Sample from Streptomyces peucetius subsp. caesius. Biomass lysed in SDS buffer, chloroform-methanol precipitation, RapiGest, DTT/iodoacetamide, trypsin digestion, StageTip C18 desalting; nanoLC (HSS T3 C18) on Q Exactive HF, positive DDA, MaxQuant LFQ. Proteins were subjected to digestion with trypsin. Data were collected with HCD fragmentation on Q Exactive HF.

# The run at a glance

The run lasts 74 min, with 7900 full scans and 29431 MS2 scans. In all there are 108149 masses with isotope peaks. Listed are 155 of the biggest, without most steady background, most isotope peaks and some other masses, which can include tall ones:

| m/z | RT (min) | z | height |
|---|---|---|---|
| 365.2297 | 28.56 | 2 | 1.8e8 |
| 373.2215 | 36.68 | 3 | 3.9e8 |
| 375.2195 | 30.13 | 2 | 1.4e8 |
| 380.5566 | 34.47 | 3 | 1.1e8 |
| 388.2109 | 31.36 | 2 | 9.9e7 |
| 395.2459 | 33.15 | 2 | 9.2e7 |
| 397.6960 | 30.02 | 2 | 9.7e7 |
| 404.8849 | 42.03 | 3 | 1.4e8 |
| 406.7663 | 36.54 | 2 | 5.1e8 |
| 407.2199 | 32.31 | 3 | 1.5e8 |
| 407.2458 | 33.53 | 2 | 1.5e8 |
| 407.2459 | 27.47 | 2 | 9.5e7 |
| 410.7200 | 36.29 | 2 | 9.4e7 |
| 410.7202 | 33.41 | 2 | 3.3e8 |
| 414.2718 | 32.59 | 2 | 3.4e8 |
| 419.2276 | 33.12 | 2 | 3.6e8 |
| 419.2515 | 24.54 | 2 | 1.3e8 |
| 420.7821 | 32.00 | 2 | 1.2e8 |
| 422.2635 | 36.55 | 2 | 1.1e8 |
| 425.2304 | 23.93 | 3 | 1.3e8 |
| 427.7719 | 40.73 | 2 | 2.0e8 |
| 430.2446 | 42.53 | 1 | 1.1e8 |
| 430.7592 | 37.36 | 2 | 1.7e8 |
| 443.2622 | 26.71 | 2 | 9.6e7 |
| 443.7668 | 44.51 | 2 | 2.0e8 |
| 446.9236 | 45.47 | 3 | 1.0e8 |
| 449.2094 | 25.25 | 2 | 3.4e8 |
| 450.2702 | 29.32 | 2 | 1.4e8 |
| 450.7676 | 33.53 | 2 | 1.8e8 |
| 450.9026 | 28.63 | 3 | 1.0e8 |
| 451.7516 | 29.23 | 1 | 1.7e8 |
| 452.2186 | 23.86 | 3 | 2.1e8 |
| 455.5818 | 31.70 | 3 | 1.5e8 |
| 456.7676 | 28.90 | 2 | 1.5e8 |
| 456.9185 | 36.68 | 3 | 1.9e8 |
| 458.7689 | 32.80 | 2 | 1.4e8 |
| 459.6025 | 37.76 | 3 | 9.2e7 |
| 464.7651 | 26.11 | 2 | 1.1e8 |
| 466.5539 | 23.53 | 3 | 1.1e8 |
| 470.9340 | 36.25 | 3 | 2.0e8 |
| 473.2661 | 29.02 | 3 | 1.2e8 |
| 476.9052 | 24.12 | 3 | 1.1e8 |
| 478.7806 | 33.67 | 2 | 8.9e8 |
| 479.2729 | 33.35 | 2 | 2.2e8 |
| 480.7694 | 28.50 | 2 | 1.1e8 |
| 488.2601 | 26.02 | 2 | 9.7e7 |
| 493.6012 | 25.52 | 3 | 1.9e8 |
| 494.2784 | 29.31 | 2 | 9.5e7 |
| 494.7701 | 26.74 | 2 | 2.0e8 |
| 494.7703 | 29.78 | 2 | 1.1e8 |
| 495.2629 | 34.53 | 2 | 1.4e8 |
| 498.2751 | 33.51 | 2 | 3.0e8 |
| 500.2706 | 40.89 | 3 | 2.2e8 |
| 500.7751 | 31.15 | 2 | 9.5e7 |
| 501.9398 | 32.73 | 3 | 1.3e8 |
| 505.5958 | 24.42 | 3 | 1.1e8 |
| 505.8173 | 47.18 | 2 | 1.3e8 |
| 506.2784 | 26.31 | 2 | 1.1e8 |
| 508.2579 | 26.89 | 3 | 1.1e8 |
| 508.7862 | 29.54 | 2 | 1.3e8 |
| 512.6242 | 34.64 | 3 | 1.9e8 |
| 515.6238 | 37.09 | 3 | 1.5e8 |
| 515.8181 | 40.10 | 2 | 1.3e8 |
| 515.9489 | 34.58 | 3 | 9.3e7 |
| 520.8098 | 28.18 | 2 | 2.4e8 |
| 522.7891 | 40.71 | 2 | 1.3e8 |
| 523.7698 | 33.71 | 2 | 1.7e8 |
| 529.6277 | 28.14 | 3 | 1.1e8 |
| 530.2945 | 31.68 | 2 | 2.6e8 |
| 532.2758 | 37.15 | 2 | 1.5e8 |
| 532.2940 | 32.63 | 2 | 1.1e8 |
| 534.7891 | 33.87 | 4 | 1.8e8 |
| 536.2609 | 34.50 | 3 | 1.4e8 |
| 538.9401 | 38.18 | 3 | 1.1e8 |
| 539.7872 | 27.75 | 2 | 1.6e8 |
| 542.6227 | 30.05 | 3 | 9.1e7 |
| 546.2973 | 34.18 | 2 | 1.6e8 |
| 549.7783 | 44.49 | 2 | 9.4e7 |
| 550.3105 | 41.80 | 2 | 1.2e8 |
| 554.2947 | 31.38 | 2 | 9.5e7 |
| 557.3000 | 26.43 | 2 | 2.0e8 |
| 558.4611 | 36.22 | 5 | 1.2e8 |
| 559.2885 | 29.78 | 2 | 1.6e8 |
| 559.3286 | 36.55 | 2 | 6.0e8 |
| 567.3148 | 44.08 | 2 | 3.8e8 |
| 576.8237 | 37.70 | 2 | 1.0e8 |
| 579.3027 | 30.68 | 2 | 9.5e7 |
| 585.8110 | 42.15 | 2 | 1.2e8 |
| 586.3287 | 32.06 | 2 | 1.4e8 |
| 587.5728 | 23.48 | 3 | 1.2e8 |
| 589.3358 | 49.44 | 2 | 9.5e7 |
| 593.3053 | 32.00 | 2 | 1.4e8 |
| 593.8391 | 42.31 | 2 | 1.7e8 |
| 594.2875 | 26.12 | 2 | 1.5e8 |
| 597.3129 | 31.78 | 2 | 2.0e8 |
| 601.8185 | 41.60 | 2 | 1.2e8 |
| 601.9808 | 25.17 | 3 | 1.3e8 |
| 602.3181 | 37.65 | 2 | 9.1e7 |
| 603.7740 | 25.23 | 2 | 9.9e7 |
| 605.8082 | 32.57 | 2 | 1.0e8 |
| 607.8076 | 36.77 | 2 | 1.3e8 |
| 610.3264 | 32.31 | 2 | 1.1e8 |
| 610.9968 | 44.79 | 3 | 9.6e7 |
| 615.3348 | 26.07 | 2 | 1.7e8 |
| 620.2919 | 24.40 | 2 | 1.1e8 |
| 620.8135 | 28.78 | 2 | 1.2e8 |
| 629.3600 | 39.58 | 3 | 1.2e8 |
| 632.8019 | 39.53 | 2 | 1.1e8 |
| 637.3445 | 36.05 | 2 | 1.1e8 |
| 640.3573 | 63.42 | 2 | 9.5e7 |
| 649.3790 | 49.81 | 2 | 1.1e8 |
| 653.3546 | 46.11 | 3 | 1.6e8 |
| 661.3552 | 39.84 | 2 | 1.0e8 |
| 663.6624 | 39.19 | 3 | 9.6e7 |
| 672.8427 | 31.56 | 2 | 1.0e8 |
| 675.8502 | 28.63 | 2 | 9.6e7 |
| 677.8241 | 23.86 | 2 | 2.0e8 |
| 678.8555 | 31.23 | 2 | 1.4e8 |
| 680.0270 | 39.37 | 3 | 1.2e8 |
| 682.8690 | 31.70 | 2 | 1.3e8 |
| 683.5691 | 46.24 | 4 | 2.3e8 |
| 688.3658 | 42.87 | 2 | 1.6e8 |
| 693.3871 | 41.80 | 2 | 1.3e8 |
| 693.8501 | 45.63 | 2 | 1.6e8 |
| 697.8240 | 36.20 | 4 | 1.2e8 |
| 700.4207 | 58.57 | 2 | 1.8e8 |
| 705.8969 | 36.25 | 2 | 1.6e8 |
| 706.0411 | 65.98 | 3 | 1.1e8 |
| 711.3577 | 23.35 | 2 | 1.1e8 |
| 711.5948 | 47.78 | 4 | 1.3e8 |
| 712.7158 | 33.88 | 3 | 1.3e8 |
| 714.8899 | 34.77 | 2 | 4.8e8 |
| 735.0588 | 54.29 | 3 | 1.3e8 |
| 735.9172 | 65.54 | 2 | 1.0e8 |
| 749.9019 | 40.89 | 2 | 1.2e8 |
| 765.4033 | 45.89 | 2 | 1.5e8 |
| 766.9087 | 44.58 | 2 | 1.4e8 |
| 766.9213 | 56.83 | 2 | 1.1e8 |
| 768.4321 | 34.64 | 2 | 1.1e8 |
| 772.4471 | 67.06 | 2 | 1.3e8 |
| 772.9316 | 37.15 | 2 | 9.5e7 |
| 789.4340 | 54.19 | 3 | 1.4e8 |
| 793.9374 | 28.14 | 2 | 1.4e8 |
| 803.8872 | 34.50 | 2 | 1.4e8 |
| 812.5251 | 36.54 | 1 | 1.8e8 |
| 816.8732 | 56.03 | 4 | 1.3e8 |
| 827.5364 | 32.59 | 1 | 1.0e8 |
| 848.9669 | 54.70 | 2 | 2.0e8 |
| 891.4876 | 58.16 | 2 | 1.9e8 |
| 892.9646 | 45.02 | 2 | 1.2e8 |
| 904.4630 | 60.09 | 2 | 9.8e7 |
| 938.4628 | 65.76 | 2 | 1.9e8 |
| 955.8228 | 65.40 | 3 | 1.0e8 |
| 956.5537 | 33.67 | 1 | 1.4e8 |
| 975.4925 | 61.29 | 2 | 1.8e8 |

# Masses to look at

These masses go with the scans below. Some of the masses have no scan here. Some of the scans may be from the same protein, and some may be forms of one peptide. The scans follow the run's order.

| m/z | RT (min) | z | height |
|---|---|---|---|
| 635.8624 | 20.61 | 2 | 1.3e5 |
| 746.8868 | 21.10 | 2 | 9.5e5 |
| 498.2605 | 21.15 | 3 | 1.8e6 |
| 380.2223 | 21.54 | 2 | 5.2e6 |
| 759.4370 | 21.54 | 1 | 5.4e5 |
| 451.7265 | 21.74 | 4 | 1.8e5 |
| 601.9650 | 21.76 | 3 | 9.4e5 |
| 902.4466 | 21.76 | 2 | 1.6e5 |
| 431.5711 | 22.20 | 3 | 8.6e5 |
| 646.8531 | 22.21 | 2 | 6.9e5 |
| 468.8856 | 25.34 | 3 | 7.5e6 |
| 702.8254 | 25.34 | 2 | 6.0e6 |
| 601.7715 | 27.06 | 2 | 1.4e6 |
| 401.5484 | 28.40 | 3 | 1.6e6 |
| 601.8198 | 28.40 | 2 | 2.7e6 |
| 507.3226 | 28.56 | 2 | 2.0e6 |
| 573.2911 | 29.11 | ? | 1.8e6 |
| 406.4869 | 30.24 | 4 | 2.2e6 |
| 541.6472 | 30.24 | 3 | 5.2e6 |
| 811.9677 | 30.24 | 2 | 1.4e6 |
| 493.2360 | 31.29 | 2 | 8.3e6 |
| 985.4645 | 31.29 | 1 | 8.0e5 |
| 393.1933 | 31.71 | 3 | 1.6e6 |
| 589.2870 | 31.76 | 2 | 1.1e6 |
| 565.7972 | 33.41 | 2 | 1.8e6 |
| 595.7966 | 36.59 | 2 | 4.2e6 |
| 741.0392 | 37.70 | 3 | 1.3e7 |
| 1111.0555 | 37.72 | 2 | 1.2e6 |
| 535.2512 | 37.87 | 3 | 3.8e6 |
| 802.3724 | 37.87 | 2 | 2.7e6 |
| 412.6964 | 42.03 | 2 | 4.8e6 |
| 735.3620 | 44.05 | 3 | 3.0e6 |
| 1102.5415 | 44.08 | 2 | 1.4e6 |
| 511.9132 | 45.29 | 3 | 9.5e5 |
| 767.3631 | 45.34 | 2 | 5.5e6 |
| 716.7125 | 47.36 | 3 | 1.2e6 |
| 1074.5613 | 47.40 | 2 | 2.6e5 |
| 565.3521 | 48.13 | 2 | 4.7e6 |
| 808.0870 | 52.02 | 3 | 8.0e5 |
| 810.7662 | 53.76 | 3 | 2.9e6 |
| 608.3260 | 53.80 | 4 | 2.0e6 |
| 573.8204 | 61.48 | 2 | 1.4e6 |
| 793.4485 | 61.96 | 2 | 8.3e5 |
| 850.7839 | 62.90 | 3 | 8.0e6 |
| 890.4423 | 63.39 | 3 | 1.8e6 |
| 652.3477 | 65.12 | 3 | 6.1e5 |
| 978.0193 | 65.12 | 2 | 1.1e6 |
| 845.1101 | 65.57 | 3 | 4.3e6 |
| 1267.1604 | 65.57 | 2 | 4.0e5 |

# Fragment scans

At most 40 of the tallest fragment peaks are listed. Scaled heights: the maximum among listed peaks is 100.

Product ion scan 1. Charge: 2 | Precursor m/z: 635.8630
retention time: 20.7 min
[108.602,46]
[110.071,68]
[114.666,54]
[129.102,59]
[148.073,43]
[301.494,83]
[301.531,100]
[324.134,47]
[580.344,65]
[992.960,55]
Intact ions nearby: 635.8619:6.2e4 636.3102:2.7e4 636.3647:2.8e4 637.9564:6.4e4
Possible identities:
#1 KKADFTPPPAAK: 0.60
#2 another sequence or form: 0.40
Peaks accounted for: 129.102 y1-H2O, 580.344 y6

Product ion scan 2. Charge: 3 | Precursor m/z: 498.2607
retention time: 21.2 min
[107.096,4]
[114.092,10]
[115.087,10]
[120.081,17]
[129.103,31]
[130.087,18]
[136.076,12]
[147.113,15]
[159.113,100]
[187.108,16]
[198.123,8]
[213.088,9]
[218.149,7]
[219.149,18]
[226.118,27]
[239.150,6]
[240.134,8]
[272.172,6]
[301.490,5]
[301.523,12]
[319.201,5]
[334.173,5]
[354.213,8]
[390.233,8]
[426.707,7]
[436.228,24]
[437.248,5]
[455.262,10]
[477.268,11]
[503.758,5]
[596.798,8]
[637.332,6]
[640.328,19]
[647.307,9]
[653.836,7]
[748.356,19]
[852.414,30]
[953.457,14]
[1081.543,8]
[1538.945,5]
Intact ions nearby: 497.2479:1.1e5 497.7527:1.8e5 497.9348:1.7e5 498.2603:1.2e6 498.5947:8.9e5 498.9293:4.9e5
Possible identities:
#1 SVPQKTPDYSATAK: 0.99
Peaks accounted for: 129.103 y1-H2O, 130.087 y1-NH3, 136.076 imm(Y), 147.113 y1, 159.113 a2, 187.108 b2, 198.123 int. PQ-CO, 213.088 int. PD, 218.149 y2, 226.118 int. PQ, 319.201 y3, 354.213 int. PQK, 390.233 y4, 426.707 y8 2+, 436.228 y12 3+, 455.262 int. PQKT, 477.268 y5, 596.798 y11-NH3 2+, 640.328 y6, 653.836 y12 2+, 852.414 y8, 953.457 y9, 1081.543 y10

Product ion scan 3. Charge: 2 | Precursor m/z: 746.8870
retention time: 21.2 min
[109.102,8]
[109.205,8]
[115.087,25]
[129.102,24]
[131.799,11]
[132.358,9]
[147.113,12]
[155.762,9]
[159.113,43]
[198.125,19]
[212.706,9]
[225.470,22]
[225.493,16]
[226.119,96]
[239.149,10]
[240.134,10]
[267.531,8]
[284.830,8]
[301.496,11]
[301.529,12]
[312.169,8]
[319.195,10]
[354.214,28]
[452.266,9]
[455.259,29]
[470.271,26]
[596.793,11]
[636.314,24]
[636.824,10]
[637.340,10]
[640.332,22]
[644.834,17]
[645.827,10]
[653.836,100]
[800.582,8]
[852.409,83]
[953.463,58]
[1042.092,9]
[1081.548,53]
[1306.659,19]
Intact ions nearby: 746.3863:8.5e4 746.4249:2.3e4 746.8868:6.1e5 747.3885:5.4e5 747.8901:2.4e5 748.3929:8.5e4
The same neutral mass as scan 2, at another charge and at about the same time. Recurring here: scan 2's y1, y3, y6, y8, y9, y10 and y12 2+.
Possible identities:
#1 SVPQKTPDYSATAK: 0.99
Peaks accounted for: 129.102 y1-H2O, 147.113 y1, 159.113 a2, 198.125 int. PQ-CO, 226.119 int. PQ, 319.195 y3, 354.214 int. PQK, 455.259 int. PQKT, 596.793 y11-NH3 2+, 640.332 y6, 644.834 y12-H2O 2+, 653.836 y12 2+, 852.409 y8, 953.463 y9, 1081.548 y10, 1306.659 y12

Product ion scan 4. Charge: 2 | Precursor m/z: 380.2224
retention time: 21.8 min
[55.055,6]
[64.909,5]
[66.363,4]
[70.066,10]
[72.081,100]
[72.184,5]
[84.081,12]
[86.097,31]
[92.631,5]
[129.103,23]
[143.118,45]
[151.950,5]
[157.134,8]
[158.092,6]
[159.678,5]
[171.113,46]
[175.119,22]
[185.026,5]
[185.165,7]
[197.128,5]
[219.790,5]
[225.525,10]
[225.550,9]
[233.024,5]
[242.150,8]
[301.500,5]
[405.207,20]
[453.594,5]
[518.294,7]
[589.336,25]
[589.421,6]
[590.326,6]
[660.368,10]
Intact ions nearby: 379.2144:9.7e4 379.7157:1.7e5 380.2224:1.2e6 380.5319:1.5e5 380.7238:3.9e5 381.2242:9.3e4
Possible identities:
#1 VAALTER: 0.98
Peaks accounted for: 72.081 imm(V), 86.097 imm(L/I), 143.118 a2, 158.092 y1-NH3, 171.113 b2, 175.119 y1, 242.150 b3, 405.207 y3, 518.294 y4, 589.336 y5, 660.368 y6

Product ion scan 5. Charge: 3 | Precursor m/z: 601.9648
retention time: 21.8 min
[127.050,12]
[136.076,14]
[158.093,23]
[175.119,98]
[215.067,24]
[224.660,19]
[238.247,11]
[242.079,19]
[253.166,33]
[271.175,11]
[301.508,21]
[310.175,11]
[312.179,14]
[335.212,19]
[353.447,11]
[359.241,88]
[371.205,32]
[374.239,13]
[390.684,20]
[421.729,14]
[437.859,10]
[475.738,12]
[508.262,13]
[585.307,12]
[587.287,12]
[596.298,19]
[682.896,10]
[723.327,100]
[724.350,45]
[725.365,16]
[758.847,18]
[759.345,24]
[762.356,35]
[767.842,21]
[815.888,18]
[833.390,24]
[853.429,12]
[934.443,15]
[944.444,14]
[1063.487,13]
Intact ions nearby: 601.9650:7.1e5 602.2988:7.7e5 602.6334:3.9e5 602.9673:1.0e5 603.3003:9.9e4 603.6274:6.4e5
Possible identities:
#1 LRAERDETAC(cam)QDALR: 0.99
Peaks accounted for: 158.093 y1-NH3, 175.119 y1, 253.166 b2-NH3, 271.175 y2-NH3, 359.241 y3, 371.205 b6 2+, 723.327 b12 2+, 758.847 b13 2+, 759.345 y13-NH3 2+, 762.356 y6, 833.390 y7, 934.443 y8, 1063.487 y9

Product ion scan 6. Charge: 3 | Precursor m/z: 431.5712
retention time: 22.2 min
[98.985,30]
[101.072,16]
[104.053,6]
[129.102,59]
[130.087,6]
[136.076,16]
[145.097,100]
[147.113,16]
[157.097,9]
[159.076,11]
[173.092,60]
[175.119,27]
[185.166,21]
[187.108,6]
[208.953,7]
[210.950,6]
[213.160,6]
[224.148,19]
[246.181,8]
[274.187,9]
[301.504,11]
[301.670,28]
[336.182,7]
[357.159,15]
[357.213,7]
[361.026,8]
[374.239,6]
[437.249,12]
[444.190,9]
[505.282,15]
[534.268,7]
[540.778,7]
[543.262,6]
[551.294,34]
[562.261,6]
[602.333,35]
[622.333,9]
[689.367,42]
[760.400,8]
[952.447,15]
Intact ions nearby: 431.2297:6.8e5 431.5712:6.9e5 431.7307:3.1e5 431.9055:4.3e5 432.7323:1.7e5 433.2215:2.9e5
Possible identities:
#1 VLKENSANYVR: 0.99
Peaks accounted for: 136.076 imm(Y), 175.119 y1, 185.166 a2, 213.160 b2, 274.187 y2, 437.249 y3, 534.268 y4-NH3, 540.778 y9 2+, 551.294 y4, 622.333 y5, 952.447 y8

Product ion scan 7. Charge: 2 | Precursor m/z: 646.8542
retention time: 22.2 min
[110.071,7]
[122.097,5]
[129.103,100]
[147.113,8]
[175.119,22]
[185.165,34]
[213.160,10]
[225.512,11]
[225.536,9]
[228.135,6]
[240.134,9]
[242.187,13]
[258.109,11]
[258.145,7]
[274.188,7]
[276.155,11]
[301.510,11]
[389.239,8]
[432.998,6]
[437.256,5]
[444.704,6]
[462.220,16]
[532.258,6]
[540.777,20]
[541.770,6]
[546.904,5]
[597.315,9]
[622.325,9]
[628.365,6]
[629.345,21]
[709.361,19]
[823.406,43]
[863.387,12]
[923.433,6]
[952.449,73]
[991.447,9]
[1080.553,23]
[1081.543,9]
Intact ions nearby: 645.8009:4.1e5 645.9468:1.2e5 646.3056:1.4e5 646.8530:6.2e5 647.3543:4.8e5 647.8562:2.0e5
The same neutral mass as scan 6, at another charge and at about the same time. Recurring here: that scan's b2, y1, y2, y3, y8 and y9 2+.
Possible identities:
#1 VLKENSANYVR: 0.99
Peaks accounted for: 175.119 y1, 185.165 a2, 213.160 b2, 240.134 int. KE-H2O, 242.187 int. LK, 258.145 int. KE, 274.188 y2, 437.256 y3, 532.258 y9-NH3 2+, 540.777 y9 2+, 597.315 y10 2+, 709.361 y6, 823.406 y7, 952.449 y8, 1080.553 y9

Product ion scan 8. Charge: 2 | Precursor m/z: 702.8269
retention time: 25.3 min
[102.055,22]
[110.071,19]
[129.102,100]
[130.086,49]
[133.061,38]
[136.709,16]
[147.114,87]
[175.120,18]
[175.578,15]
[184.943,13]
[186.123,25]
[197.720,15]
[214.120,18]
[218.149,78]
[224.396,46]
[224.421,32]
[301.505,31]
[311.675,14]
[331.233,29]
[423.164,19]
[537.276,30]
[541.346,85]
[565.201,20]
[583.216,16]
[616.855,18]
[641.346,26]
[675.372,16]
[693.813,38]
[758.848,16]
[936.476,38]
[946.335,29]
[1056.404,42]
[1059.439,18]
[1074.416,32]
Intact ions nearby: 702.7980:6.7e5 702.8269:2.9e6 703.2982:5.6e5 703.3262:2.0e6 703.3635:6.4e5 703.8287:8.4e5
Possible identities:
#1 ESDHNFNTEIAK: 0.98
Peaks accounted for: 102.055 a1, 110.071 imm(H), 129.102 y1-H2O, 130.086 y1-NH3, 147.114 y1, 218.149 y2, 331.233 y3, 537.276 y9 2+, 565.201 b5-H2O, 583.216 b5, 675.372 y6, 693.813 precursor-H2O 2+, 936.476 y8, 1056.404 b9-H2O, 1074.416 b9

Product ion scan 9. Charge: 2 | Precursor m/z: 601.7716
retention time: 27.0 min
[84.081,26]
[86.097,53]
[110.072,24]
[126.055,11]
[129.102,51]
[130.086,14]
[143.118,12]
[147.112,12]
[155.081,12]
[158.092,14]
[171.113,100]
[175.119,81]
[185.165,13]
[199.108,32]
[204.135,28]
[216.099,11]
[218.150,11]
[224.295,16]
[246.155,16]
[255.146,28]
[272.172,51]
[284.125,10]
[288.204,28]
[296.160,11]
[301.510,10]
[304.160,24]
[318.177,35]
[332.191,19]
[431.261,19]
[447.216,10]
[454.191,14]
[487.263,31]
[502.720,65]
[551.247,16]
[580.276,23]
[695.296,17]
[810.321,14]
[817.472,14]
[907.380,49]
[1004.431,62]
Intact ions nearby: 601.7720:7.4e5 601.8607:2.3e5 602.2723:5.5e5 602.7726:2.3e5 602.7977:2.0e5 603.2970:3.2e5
Possible identities:
#1 TPPPDDFEER: 0.99
Peaks accounted for: 158.092 y1-NH3, 171.113 a2, 175.119 y1, 199.108 b2, 296.160 b3, 304.160 y2, 454.191 y7 2+, 502.720 y8 2+, 551.247 y9 2+, 580.276 y4, 695.296 y5, 810.321 y6, 907.380 y7, 1004.431 y8

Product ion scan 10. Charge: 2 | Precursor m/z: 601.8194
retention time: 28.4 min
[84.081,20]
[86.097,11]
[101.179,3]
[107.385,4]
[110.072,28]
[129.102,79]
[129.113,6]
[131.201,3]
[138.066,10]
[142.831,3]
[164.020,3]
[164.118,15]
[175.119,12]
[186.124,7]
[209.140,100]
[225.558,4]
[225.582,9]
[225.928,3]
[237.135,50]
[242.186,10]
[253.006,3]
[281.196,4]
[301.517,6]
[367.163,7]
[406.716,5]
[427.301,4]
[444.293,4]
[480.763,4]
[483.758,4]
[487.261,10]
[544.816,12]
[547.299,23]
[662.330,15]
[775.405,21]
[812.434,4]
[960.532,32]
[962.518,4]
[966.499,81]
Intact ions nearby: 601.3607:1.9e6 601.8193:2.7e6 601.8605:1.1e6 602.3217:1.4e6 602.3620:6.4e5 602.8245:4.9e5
Possible identities:
#1 HVPGPDLPTGGR: 0.90
Peaks accounted for: 86.097 imm(L/I), 110.072 imm(H), 129.113 imm(R), 175.119 y1, 209.140 a2, 237.135 b2, 367.163 int. PGPD, 406.716 y8 2+, 483.758 y10 2+, 487.261 y5, 812.434 y8, 966.499 y10
Another precursor seems to contribute: LKGKLDGIAMR/2 at m/z 601.36, with 242.186 b2, 427.301 b4, 547.299 y5, 662.330 y6, 960.532 y9

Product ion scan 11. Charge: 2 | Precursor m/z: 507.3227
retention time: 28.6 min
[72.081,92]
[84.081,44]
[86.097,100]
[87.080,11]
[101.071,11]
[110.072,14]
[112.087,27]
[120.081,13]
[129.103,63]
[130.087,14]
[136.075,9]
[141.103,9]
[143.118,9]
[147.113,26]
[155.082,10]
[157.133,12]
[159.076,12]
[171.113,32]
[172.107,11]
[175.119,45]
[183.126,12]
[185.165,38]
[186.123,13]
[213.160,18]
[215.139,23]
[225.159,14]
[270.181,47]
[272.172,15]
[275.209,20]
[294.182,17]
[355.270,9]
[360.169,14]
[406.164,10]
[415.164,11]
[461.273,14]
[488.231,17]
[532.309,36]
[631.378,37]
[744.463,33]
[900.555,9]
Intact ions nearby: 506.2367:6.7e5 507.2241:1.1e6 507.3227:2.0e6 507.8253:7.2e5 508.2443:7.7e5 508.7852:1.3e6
Possible identities:
#1 LGVLVAGEKK: 0.99
Peaks accounted for: 72.081 imm(V), 84.081 imm(K-NH3), 86.097 imm(L/I), 129.103 y1-H2O, 130.087 y1-NH3, 143.118 a2, 147.113 y1, 171.113 b2, 185.165 int. VL-CO, 213.160 int. VL, 270.181 b3, 275.209 y2, 461.273 y4, 532.309 y5, 631.378 y6, 744.463 y7, 900.555 y9

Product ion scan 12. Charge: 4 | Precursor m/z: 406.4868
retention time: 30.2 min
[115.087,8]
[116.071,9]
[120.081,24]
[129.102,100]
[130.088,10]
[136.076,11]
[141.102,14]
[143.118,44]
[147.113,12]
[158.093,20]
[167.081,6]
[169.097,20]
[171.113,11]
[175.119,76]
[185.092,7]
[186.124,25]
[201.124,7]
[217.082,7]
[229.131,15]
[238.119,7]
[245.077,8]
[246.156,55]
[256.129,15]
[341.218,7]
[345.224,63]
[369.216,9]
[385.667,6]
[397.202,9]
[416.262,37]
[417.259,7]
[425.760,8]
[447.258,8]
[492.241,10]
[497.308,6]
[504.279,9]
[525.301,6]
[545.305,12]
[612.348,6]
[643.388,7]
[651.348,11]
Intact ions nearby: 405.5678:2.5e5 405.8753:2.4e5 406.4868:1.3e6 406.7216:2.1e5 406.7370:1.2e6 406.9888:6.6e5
Possible identities:
#1 GKPSALKPAIDEAVAR: 0.90
Peaks accounted for: 143.118 int. AV-CO, 158.093 y1-NH3, 167.081 int. PS-H2O, 169.097 b2-NH3, 171.113 int. AV, 175.119 y1, 185.092 int. PS, 186.124 b2, 217.082 int. DE-CO, 229.131 y2-NH3, 238.119 int. PSA-H2O, 245.077 int. DE, 246.156 y2, 256.129 int. PSA, 345.224 y3, 369.216 int. PSAL, 416.262 y4, 425.760 b9 2+, 497.308 int. PSALK, 545.305 y5

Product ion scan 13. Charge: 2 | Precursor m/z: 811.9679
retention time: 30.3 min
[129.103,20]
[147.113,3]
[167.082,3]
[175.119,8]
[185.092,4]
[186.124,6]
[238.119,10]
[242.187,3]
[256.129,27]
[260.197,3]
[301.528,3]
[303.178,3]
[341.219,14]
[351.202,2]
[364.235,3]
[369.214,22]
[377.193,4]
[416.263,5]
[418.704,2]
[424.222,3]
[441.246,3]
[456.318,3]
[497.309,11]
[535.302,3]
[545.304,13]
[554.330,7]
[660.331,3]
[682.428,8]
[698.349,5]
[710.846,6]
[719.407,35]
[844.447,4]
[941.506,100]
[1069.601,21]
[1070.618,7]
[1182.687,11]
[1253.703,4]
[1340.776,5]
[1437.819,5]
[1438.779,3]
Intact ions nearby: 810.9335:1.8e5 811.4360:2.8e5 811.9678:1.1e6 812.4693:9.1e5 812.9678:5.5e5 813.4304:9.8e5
The same neutral mass as scan 12, in a different charge state and at about the same time. Shared peaks include that scan's b2, y1, y4 and y5.
Possible identities:
#1 GKPSALKPAIDEAVAR: 0.99
Peaks accounted for: 167.082 int. PS-H2O, 175.119 y1, 185.092 int. PS, 186.124 b2, 238.119 int. PSA-H2O, 242.187 int. LK, 256.129 int. PSA, 369.214 int. PSAL, 416.263 y4, 424.222 b5-NH3, 441.246 b5, 497.309 int. PSALK, 535.302 y10 2+, 545.304 y5, 554.330 b6, 660.331 y6, 682.428 b7, 719.407 y14 2+, 844.447 y8, 941.506 y9, 1069.601 y10, 1182.687 y11, 1437.819 y14

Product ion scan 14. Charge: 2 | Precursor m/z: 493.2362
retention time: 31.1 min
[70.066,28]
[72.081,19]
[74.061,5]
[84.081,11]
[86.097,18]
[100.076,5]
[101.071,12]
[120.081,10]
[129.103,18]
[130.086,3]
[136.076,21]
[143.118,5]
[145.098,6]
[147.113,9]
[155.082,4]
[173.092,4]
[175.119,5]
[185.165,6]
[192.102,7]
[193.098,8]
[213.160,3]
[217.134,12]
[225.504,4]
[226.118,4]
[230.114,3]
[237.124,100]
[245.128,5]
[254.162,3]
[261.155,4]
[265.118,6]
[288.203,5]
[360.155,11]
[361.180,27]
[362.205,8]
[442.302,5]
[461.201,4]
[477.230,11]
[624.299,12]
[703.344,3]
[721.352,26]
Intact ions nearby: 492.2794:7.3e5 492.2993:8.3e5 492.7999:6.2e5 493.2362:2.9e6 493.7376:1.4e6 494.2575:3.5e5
Possible identities:
#1 TYPFDTNK: 0.99
Peaks accounted for: 70.066 imm(P), 74.061 a1, 84.081 imm(K-NH3), 120.081 imm(F), 129.103 y1-H2O, 130.086 y1-NH3, 136.076 imm(Y), 147.113 y1, 217.134 int. PF-CO, 230.114 y4-H2O 2+, 237.124 a2, 245.128 int. PF, 261.155 y2, 265.118 b2, 360.155 int. PFD, 361.180 y6 2+, 362.205 y3, 461.201 int. PFDT, 477.230 y4, 624.299 y5, 703.344 y6-H2O, 721.352 y6

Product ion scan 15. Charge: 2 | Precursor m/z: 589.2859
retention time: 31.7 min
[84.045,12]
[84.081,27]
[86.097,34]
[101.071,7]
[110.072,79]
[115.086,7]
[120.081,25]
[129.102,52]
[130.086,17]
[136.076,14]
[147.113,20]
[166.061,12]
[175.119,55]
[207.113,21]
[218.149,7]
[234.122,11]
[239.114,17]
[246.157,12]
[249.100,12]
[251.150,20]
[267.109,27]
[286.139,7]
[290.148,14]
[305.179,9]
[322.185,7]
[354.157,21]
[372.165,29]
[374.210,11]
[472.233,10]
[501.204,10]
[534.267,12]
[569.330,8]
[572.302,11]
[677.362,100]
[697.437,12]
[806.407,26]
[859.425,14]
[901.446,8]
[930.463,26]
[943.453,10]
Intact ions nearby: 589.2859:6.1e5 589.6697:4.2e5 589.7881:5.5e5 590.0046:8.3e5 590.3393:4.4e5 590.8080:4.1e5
Possible identities:
#1 SFHEPYLER: 0.98
Peaks accounted for: 84.045 imm(E-H2O), 86.097 imm(L/I), 110.072 imm(H), 120.081 imm(F), 136.076 imm(Y), 175.119 y1, 207.113 a2, 239.114 int. HE-CO, 249.100 int. HE-H2O, 267.109 int. HE, 354.157 b3-H2O, 372.165 b3, 472.233 y7 2+, 501.204 b4, 677.362 y5, 806.407 y6, 943.453 y7

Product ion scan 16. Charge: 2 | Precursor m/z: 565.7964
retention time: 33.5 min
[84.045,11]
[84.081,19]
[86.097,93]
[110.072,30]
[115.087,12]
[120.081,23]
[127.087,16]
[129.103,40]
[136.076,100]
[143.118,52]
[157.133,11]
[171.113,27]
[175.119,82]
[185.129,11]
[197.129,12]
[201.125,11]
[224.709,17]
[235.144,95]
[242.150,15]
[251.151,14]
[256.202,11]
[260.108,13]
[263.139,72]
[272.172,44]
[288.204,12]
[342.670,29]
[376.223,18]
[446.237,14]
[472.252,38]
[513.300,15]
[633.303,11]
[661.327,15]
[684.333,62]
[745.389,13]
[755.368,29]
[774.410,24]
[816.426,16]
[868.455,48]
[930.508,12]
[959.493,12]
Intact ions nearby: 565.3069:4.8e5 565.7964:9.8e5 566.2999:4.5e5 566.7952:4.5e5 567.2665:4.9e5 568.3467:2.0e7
Possible identities:
#1 YVLAPDAEPR: 0.99
Peaks accounted for: 84.045 imm(E-H2O), 86.097 imm(L/I), 136.076 imm(Y), 157.133 int. LA-CO, 175.119 y1, 185.129 int. LA, 235.144 a2, 263.139 b2, 272.172 y2, 342.670 y6 2+, 376.223 b3, 472.252 y4, 684.333 y6, 755.368 y7, 868.455 y8

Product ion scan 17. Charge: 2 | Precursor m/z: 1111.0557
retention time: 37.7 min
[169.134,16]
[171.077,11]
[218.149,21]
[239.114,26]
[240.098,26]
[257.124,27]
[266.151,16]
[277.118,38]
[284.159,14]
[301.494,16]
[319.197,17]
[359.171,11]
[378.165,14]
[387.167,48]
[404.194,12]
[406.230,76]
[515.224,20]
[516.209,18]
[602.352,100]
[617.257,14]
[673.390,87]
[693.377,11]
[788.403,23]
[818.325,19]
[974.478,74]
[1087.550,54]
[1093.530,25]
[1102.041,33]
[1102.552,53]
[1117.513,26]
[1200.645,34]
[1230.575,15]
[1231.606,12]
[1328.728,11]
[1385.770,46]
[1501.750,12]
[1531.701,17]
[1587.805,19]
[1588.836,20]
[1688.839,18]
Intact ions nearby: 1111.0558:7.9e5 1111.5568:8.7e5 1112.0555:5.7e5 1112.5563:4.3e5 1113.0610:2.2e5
Possible identities:
#1 QQFETSDGKLLGEDAPVSTAK: 0.99
Peaks accounted for: 218.149 y2, 239.114 b2-H2O, 240.098 b2-NH3, 257.124 b2, 266.151 int. PVS-H2O, 277.118 int. FE, 284.159 int. PVS, 319.197 y3, 378.165 int. FET, 387.167 b3-NH3, 404.194 b3, 406.230 y4, 515.224 b4-H2O, 516.209 b4-NH3, 602.352 y6, 617.257 b5-NH3, 673.390 y7, 693.377 y14 2+, 788.403 y8, 818.325 b7-H2O, 974.478 y10, 1087.550 y11, 1102.041 precursor-H2O 2+, 1102.552 precursor-NH3 2+, 1117.513 b10-NH3, 1200.645 y12, 1328.728 y13, 1385.770 y14, 1531.701 b14-NH3, 1587.805 y16, 1688.839 y17

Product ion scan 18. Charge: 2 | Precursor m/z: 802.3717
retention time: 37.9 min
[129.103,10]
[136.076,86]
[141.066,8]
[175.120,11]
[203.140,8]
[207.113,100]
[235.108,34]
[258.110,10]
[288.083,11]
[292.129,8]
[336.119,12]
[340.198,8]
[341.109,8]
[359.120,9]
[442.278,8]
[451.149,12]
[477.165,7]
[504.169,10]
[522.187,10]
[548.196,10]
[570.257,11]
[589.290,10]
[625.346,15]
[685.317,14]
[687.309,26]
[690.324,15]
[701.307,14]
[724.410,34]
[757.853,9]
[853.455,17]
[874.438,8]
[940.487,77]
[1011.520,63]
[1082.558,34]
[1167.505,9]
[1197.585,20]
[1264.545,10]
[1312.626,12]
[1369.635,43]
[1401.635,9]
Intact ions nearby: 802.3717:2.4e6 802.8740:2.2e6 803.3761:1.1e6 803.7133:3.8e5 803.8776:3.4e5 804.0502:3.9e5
Possible identities:
#1 AYGDDAASEVREHLA: 0.99
Peaks accounted for: 136.076 imm(Y), 203.140 y2, 207.113 a2, 235.108 b2, 258.110 int. DAA, 288.083 int. GDD, 292.129 b3, 336.119 int. YGD, 340.198 y3, 359.120 int. GDDA, 451.149 int. YGDD, 504.169 b5-H2O, 522.187 b5, 625.346 y5, 685.317 y13 2+, 701.307 b13 2+, 724.410 y6, 757.853 b14 2+, 853.455 y7, 940.487 y8, 1011.520 y9, 1082.558 y10, 1197.585 y11, 1264.545 b12, 1312.626 y12, 1369.635 y13

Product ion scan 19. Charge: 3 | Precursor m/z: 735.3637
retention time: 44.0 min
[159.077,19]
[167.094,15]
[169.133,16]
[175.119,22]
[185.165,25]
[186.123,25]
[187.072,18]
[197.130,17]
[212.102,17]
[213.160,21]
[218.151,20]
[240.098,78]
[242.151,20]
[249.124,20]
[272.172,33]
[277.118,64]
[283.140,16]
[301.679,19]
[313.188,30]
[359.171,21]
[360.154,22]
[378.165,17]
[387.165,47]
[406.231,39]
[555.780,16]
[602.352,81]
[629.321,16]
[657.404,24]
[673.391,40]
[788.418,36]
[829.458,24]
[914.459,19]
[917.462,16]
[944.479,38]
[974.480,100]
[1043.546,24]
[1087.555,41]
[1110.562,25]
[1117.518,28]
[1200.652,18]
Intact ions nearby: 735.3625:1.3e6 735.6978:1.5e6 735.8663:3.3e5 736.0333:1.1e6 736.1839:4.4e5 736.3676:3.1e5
Relative to scan 17, the neutral mass is about 17.03 Da lighter. The peaks in common include that scan's y2, y4, y6, y7, y8, y10, y11 and y12. Shifted by that mass: that scan's b2 to 240.098, b3 to 387.165.
Possible identities:
#1 (pyro)-QQFETSDGKLLGEDAPVSTAK: 0.99
Peaks accounted for: 159.077 int. GE-CO, 169.133 int. PV-CO, 186.123 int. GK, 187.072 int. GE, 197.130 int. PV, 212.102 a2, 218.151 y2, 240.098 b2, 249.124 int. FE-CO, 277.118 int. FE, 301.679 y6 2+, 359.171 a3, 360.154 int. FET-H2O, 378.165 int. FET, 387.165 b3, 406.231 y4, 602.352 y6, 673.391 y7, 788.418 y8, 917.462 y9, 974.480 y10, 1087.555 y11, 1117.518 b10, 1200.652 y12

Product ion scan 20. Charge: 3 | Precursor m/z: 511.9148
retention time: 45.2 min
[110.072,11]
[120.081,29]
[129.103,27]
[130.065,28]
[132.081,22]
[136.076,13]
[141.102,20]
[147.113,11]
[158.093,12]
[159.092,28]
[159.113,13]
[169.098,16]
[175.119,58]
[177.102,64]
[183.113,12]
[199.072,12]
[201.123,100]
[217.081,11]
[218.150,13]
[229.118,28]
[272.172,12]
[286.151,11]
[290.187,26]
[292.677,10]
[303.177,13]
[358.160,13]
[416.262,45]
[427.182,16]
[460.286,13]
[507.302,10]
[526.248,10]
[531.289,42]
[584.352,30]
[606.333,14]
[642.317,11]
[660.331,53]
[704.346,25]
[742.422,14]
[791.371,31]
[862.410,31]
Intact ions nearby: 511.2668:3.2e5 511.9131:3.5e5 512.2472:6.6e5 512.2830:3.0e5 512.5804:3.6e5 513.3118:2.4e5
Possible identities:
#1 DLESVQAMEDLQR: 0.99
Peaks accounted for: 158.093 y1-NH3, 175.119 y1, 199.072 int. ES-H2O, 201.123 a2, 217.081 int. ES, 229.118 b2, 286.151 y2-NH3, 303.177 y2, 358.160 b3, 416.262 y3, 427.182 b4-H2O, 526.248 b5-H2O, 531.289 y4, 642.317 y5-H2O, 660.331 y5, 791.371 y6, 862.410 y7

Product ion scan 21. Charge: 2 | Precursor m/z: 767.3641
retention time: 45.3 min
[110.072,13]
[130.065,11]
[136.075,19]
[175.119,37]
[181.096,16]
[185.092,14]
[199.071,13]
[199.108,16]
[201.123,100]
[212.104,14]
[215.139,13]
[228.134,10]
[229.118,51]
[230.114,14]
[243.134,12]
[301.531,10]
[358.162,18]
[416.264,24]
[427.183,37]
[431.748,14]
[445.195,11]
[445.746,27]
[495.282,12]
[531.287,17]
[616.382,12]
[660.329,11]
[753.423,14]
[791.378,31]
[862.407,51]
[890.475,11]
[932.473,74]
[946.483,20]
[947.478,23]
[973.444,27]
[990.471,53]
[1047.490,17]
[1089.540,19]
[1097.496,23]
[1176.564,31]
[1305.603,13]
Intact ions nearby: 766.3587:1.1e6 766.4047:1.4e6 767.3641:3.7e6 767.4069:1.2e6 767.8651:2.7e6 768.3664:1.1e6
Same neutral mass as scan 20, at another charge and at about the same time. The peaks in common include that scan's b2, b3, y1, y3, y4, y5, y6 and y7.
Possible identities:
#1 DLESVQAMEDLQR: 0.99
Peaks accounted for: 175.119 y1, 201.123 a2, 215.139 int. LE-CO, 228.134 int. VQ, 229.118 b2, 243.134 int. LE, 358.162 b3, 416.264 y3, 427.183 b4-H2O, 445.195 b4, 531.287 y4, 660.329 y5, 791.378 y6, 862.407 y7, 973.444 y8-NH3, 990.471 y8, 1089.540 y9, 1176.564 y10, 1305.603 y11

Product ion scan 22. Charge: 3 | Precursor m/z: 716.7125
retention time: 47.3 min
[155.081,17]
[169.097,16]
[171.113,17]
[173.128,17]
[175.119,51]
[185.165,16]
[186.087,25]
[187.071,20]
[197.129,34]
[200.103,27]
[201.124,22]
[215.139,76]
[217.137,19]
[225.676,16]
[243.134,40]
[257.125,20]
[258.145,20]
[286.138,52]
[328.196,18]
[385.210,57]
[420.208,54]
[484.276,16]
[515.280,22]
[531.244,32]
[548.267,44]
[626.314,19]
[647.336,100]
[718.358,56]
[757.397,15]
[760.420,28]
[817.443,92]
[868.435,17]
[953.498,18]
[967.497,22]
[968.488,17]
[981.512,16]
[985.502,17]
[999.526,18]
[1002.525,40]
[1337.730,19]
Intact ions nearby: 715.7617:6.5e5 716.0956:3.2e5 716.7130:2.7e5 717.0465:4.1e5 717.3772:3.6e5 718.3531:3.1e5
Possible identities:
#1 EILEKGDTLFGQGIVQGSEK: 0.90
Peaks accounted for: 171.113 int. GI, 186.087 int. GQ, 215.139 a2, 243.134 b2, 258.145 y2-H2O, 420.208 y4, 531.244 y5-NH3, 548.267 y5, 647.336 y6, 760.420 y7, 817.443 y8, 868.435 b8-H2O, 953.498 y18 2+, 985.502 y10-NH3, 1002.525 y10

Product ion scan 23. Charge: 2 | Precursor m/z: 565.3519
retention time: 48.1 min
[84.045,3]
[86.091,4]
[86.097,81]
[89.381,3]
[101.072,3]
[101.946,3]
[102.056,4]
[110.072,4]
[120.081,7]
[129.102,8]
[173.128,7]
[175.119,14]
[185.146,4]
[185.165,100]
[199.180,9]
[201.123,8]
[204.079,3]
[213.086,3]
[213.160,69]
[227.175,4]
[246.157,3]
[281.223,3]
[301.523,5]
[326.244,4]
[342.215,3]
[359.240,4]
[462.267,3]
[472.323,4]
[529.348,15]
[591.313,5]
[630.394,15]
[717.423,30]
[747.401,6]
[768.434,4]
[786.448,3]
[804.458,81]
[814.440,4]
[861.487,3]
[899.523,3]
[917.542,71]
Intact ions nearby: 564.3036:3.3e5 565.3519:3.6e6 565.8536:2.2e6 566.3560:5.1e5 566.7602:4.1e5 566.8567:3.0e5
Possible identities:
#1 VLLSSTGLLAR: 0.99
Peaks accounted for: 86.097 imm(L/I), 173.128 int. LS-CO, 175.119 y1, 185.165 a2, 199.180 int. LL-CO, 201.123 int. LS, 213.160 b2, 227.175 int. LL, 246.157 y2, 326.244 b3, 342.215 y3-NH3, 359.240 y3, 472.323 y4, 529.348 y5, 630.394 y6, 717.423 y7, 786.448 y8-H2O, 804.458 y8, 899.523 y9-H2O, 917.542 y9

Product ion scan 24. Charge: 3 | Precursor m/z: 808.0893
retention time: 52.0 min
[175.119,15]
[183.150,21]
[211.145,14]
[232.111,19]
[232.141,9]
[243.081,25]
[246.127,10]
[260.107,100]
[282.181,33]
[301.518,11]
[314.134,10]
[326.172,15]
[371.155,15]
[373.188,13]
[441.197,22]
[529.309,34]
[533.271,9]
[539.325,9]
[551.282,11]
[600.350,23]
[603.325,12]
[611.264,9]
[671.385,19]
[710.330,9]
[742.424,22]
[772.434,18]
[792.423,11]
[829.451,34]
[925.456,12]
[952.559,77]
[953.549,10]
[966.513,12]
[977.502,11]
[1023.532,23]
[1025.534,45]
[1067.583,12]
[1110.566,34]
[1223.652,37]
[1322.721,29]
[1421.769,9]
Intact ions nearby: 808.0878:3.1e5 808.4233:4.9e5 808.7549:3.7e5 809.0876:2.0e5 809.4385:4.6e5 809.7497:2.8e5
Possible identities:
#1 VC(cam)LPLDDSTVVLSGHGPQTTIGR: 0.99
Peaks accounted for: 175.119 y1, 183.150 int. LP-CO, 211.145 int. LP, 232.111 a2, 232.141 y2, 260.107 b2, 326.172 int. PLD, 373.188 b3, 441.197 int. PLDD, 529.309 y5-H2O, 603.325 y12-H2O 2+, 772.434 y7, 829.451 y8, 966.513 y9, 1023.532 y10, 1025.534 y20 2+, 1110.566 y11, 1223.652 y12, 1322.721 y13

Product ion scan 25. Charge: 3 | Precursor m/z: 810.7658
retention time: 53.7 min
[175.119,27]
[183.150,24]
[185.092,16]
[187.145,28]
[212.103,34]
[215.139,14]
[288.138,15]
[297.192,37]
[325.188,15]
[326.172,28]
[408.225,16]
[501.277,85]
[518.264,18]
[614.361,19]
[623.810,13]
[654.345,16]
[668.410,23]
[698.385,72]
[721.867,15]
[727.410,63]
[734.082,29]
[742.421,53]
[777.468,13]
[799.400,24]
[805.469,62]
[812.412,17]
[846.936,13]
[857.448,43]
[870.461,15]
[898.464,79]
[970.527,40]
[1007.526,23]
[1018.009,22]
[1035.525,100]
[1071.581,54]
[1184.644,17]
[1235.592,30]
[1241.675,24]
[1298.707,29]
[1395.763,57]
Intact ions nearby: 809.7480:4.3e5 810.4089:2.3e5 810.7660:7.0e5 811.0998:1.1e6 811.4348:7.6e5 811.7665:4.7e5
Possible identities:
#1 DDIRDALVHPGGLTLDQLPAGTR: 0.99
Peaks accounted for: 175.119 y1, 187.145 int. LT-CO, 212.103 int. PGG, 215.139 int. LT, 325.188 int. PGGL, 501.277 y5, 518.264 b9 2+, 614.361 y6, 623.810 b12 2+, 698.385 y14 2+, 721.867 b14-H2O 2+, 734.082 y21 3+, 742.421 y7, 799.400 b7, 857.448 y8, 898.464 b8, 970.527 y9, 1007.526 a9, 1035.525 b9, 1071.581 y10, 1241.675 y12, 1298.707 y13, 1395.763 y14

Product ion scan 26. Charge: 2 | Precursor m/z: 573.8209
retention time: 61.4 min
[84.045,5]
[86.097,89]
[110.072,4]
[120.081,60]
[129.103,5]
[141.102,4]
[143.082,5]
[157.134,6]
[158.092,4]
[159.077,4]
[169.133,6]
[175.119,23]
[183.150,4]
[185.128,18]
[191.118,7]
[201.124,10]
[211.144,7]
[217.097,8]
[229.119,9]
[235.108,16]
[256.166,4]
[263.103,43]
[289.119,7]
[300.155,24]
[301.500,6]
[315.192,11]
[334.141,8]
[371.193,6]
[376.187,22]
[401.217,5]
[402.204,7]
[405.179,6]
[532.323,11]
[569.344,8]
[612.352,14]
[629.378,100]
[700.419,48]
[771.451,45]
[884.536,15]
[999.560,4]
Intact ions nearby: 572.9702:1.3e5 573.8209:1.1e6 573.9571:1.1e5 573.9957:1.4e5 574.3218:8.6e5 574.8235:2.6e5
Possible identities:
#1 FDLAAPPLFR: 0.99
Peaks accounted for: 86.097 imm(L/I), 120.081 imm(F), 143.082 int. AA, 157.134 int. LA-CO, 158.092 y1-NH3, 175.119 y1, 183.150 int. PL-CO, 185.128 int. LA, 201.124 int. DL-CO, 211.144 int. PL, 229.119 int. DL, 235.108 a2, 256.166 int. LAA, 263.103 b2, 300.155 int. DLA, 315.192 y5 2+, 371.193 int. DLAA, 376.187 b3, 532.323 y4, 612.352 y5-NH3, 629.378 y5, 700.419 y6, 771.451 y7, 884.536 y8, 999.560 y9

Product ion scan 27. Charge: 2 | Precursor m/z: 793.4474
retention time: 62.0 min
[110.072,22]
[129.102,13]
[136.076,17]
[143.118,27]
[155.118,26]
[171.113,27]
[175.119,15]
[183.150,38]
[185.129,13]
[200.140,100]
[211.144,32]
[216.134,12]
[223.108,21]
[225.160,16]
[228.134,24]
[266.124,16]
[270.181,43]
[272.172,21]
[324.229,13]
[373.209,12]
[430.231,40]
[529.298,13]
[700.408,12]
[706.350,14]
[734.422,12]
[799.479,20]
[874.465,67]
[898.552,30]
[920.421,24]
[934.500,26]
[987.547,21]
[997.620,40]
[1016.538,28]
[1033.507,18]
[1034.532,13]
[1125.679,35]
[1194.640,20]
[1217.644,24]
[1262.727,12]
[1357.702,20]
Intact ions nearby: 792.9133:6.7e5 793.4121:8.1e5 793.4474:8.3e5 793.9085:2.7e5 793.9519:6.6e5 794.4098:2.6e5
Possible identities:
#1 GLVVTELPFTVGPEK: 0.99
Peaks accounted for: 129.102 y1-H2O, 143.118 a2, 171.113 b2, 270.181 b3, 373.209 y3, 430.231 y4, 529.298 y5, 874.465 y8, 987.547 y9, 1217.644 y11

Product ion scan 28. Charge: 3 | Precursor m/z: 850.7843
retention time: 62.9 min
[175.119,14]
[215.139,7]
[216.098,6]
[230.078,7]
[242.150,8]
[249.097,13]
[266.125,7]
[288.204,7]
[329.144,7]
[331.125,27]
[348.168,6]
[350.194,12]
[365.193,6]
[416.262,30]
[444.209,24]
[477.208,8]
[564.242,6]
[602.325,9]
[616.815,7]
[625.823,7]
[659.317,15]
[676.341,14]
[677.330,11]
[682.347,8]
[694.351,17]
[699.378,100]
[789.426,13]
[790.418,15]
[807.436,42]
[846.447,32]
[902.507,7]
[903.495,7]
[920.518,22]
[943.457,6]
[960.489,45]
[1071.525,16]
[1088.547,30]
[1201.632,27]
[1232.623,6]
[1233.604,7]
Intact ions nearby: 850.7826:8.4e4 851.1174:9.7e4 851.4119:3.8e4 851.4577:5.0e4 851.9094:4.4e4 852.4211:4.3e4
Possible identities:
#1 QHVESLILTNDVLQNFPADQLR: 0.99
Peaks accounted for: 175.119 y1, 215.139 int. LT, 216.098 int. TN, 230.078 int. ND, 242.150 int. LQ, 249.097 b2-NH3, 266.125 b2, 288.204 y2, 329.144 int. NDV, 331.125 int. TND, 348.168 b3-NH3, 350.194 y6 2+, 365.193 b3, 416.262 y3, 444.209 int. LTND, 477.208 b4-NH3, 564.242 b5-NH3, 602.325 y5, 616.815 b11-H2O 2+, 625.823 b11 2+, 676.341 b6-H2O, 677.330 b6-NH3, 682.347 y6-NH3, 694.351 b6, 699.378 y6, 789.426 b7-H2O, 807.436 b7, 846.447 y7, 902.507 b8-H2O, 903.495 b8-NH3, 920.518 b8, 943.457 y8-NH3, 960.489 y8, 1071.525 y9-NH3, 1088.547 y9, 1201.632 y10, 1232.623 b11-H2O, 1233.604 b11-NH3

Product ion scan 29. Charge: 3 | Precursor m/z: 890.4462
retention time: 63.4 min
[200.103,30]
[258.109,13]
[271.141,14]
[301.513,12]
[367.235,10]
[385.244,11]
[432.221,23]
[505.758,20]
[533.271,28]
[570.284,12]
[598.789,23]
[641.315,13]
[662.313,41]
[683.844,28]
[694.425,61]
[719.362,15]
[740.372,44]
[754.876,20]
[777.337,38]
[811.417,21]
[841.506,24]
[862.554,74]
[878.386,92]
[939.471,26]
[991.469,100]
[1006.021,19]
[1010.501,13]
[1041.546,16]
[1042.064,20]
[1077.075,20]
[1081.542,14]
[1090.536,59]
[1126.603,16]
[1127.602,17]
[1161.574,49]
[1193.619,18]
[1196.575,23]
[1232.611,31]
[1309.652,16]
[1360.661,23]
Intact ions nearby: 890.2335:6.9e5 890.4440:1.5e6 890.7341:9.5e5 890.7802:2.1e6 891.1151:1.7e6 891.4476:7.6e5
Possible identities:
#1 LHGADFVAQAADLGAAAVLTDETGAER: 0.99
Peaks accounted for: 200.103 int. AQ, 258.109 int. AAD, 271.141 int. AQA, 385.244 int. AVLT, 432.221 y4, 505.758 b10 2+, 533.271 y5, 598.789 b12 2+, 641.315 b6, 662.313 y6, 683.844 b14 2+, 719.362 b15 2+, 740.372 b7, 754.876 b16 2+, 777.337 y7, 811.417 b8, 878.386 y8, 939.471 b9, 991.469 y9, 1006.021 y21-H2O 2+, 1010.501 b10, 1081.542 b11, 1090.536 y10, 1161.574 y11, 1196.575 b12, 1232.611 y12, 1309.652 b13, 1360.661 y14

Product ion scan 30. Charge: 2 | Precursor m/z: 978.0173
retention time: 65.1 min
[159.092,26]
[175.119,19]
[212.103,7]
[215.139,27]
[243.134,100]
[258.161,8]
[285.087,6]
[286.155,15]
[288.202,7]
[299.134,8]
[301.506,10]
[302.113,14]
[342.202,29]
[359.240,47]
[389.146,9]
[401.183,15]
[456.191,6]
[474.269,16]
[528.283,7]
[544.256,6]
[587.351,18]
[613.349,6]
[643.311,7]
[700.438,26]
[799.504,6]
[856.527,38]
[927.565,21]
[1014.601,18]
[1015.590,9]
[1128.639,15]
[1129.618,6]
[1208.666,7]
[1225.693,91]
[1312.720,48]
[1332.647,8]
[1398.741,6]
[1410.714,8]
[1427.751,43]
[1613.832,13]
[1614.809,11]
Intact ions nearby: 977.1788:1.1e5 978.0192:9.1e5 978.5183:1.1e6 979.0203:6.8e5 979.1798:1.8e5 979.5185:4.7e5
Possible identities:
#1 LEVWDSPNSAGVIIDALR: 0.99
Peaks accounted for: 159.092 imm(W), 175.119 y1, 212.103 int. PN, 215.139 a2, 243.134 b2, 258.161 int. VW-CO, 286.155 int. VW, 288.202 y2, 299.134 int. SPN, 302.113 int. WD, 342.202 b3, 359.240 y3, 389.146 int. WDS, 401.183 int. VWD, 474.269 y4, 528.283 b4, 587.351 y5, 613.349 y12 2+, 643.311 b5, 700.438 y6, 799.504 y7, 856.527 y8, 927.565 y9, 1014.601 y10, 1128.639 y11, 1208.666 y12-NH3, 1225.693 y12, 1312.720 y13, 1410.714 y14-NH3, 1427.751 y14, 1613.832 y15

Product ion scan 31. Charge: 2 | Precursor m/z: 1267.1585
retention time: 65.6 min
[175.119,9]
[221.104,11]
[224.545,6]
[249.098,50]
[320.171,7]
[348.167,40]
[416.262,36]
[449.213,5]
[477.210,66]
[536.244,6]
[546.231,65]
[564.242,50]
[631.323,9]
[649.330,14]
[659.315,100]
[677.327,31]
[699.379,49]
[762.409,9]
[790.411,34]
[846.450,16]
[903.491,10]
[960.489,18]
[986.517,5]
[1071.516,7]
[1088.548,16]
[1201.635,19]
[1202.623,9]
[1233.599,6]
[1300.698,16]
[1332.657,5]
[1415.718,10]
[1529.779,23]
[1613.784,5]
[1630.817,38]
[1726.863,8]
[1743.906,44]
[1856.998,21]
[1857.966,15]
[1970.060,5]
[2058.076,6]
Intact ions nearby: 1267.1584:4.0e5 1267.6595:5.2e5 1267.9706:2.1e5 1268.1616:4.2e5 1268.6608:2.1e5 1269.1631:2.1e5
Compared with scan 28, the neutral mass is about 17.03 Da lighter. The peaks in common include scan 28's y1, y3, y6, y7, y8, y9 and y10. Shifted by that mass: that scan's b2 to 249.098, b3 to 348.167, b6 to 677.327, b7 to 790.411, b8 to 903.491.
Possible identities:
#1 (pyro)-QHVESLILTNDVLQNFPADQLR: 0.99
Peaks accounted for: 175.119 y1, 221.104 a2, 249.098 b2, 320.171 a3, 348.167 b3, 416.262 y3, 449.213 a4, 477.210 b4, 536.244 a5, 546.231 b5-H2O, 564.242 b5, 649.330 a6, 659.315 b6-H2O, 677.327 b6, 699.379 y6, 790.411 b7, 846.450 y7, 903.491 b8, 960.489 y8, 1071.516 y9-NH3, 1088.548 y9, 1201.635 y10, 1202.623 y21-H2O 2+, 1233.599 b11, 1300.698 y11, 1415.718 y12, 1529.779 y13, 1613.784 y14-NH3, 1630.817 y14, 1726.863 y15-NH3, 1743.906 y15, 1856.998 y16, 1970.060 y17

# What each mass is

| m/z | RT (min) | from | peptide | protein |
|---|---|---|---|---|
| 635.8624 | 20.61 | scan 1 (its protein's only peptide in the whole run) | KKADFTPPPAAK (uncertain) | crgA, if the peptide is right (rests on one peptide) |
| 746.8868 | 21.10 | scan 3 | SVPQKTPDYSATAK | - |
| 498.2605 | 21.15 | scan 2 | SVPQKTPDYSATAK | - |
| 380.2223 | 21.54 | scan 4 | VAALTER | - |
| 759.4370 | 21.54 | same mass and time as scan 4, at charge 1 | VAALTER | - |
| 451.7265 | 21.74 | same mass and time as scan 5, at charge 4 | LRAERDETAC(cam)QDALR | - |
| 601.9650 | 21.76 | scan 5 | LRAERDETAC(cam)QDALR | - |
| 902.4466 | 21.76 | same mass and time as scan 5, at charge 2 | LRAERDETAC(cam)QDALR | - |
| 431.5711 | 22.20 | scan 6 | VLKENSANYVR | - |
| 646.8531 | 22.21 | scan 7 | VLKENSANYVR | - |
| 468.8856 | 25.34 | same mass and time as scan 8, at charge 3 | ESDHNFNTEIAK | - |
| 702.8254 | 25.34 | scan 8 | ESDHNFNTEIAK | - |
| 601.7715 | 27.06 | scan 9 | TPPPDDFEER | DNA topoisomerase (ATP-hydrolyzing) (A0ABY6ID27) |
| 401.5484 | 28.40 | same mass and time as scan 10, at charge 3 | HVPGPDLPTGGR | DNA topoisomerase (ATP-hydrolyzing) (A0ABY6ID27) |
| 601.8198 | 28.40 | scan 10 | HVPGPDLPTGGR | DNA topoisomerase (ATP-hydrolyzing) (A0ABY6ID27) |
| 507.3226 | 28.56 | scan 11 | LGVLVAGEKK | - |
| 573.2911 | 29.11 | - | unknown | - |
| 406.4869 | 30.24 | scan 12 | GKPSALKPAIDEAVAR | - |
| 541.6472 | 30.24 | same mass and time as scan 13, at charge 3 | GKPSALKPAIDEAVAR | - |
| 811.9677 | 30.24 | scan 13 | GKPSALKPAIDEAVAR | - |
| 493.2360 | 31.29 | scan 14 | TYPFDTNK | - |
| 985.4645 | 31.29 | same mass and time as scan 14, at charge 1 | TYPFDTNK | - |
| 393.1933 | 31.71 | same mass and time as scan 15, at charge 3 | SFHEPYLER | - |
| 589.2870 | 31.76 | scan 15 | SFHEPYLER | - |
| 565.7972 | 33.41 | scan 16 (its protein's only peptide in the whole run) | YVLAPDAEPR | manA (rests on one peptide) |
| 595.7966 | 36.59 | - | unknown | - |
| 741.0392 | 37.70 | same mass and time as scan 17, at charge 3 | QQFETSDGKLLGEDAPVSTAK | - |
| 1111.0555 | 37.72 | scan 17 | QQFETSDGKLLGEDAPVSTAK | - |
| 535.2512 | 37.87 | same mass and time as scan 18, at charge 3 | AYGDDAASEVREHLA | - |
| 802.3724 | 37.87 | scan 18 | AYGDDAASEVREHLA | - |
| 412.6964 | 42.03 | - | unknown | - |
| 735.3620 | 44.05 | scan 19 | (pyro)-QQFETSDGKLLGEDAPVSTAK | - |
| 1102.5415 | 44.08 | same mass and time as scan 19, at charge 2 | (pyro)-QQFETSDGKLLGEDAPVSTAK | - |
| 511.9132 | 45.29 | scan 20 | DLESVQAMEDLQR | - |
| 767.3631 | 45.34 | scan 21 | DLESVQAMEDLQR | - |
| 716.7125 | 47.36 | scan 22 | EILEKGDTLFGQGIVQGSEK | - |
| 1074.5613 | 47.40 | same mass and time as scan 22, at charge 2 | EILEKGDTLFGQGIVQGSEK | - |
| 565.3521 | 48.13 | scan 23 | VLLSSTGLLAR | DNA topoisomerase (ATP-hydrolyzing) (A0ABY6ID27) |
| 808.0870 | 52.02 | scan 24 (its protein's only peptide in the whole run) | VC(cam)LPLDDSTVVLSGHGPQTTIGR | MBL fold metallo-hydrolase (A0ABY6I523) (rests on one peptide) |
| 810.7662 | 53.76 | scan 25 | DDIRDALVHPGGLTLDQLPAGTR | - |
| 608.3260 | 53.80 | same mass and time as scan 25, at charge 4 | DDIRDALVHPGGLTLDQLPAGTR | - |
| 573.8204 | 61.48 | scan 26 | FDLAAPPLFR | - |
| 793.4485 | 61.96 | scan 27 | GLVVTELPFTVGPEK | DNA topoisomerase (ATP-hydrolyzing) (A0ABY6ID27) |
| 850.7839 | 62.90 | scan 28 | QHVESLILTNDVLQNFPADQLR | - |
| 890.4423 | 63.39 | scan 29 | LHGADFVAQAADLGAAAVLTDETGAER | - |
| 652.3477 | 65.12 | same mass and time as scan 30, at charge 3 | LEVWDSPNSAGVIIDALR | - |
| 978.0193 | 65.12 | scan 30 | LEVWDSPNSAGVIIDALR | - |
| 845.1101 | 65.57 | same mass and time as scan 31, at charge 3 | (pyro)-QHVESLILTNDVLQNFPADQLR | - |
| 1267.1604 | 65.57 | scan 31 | (pyro)-QHVESLILTNDVLQNFPADQLR | - |

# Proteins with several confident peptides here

- Scans 9, 10, 23 and 27: 4 peptides of DNA topoisomerase (ATP-hydrolyzing) (OGH68_27890, A0ABY6ID27). These scans cover residues 8-17, 222-233, 268-282 and 520-530 of its 816 residues.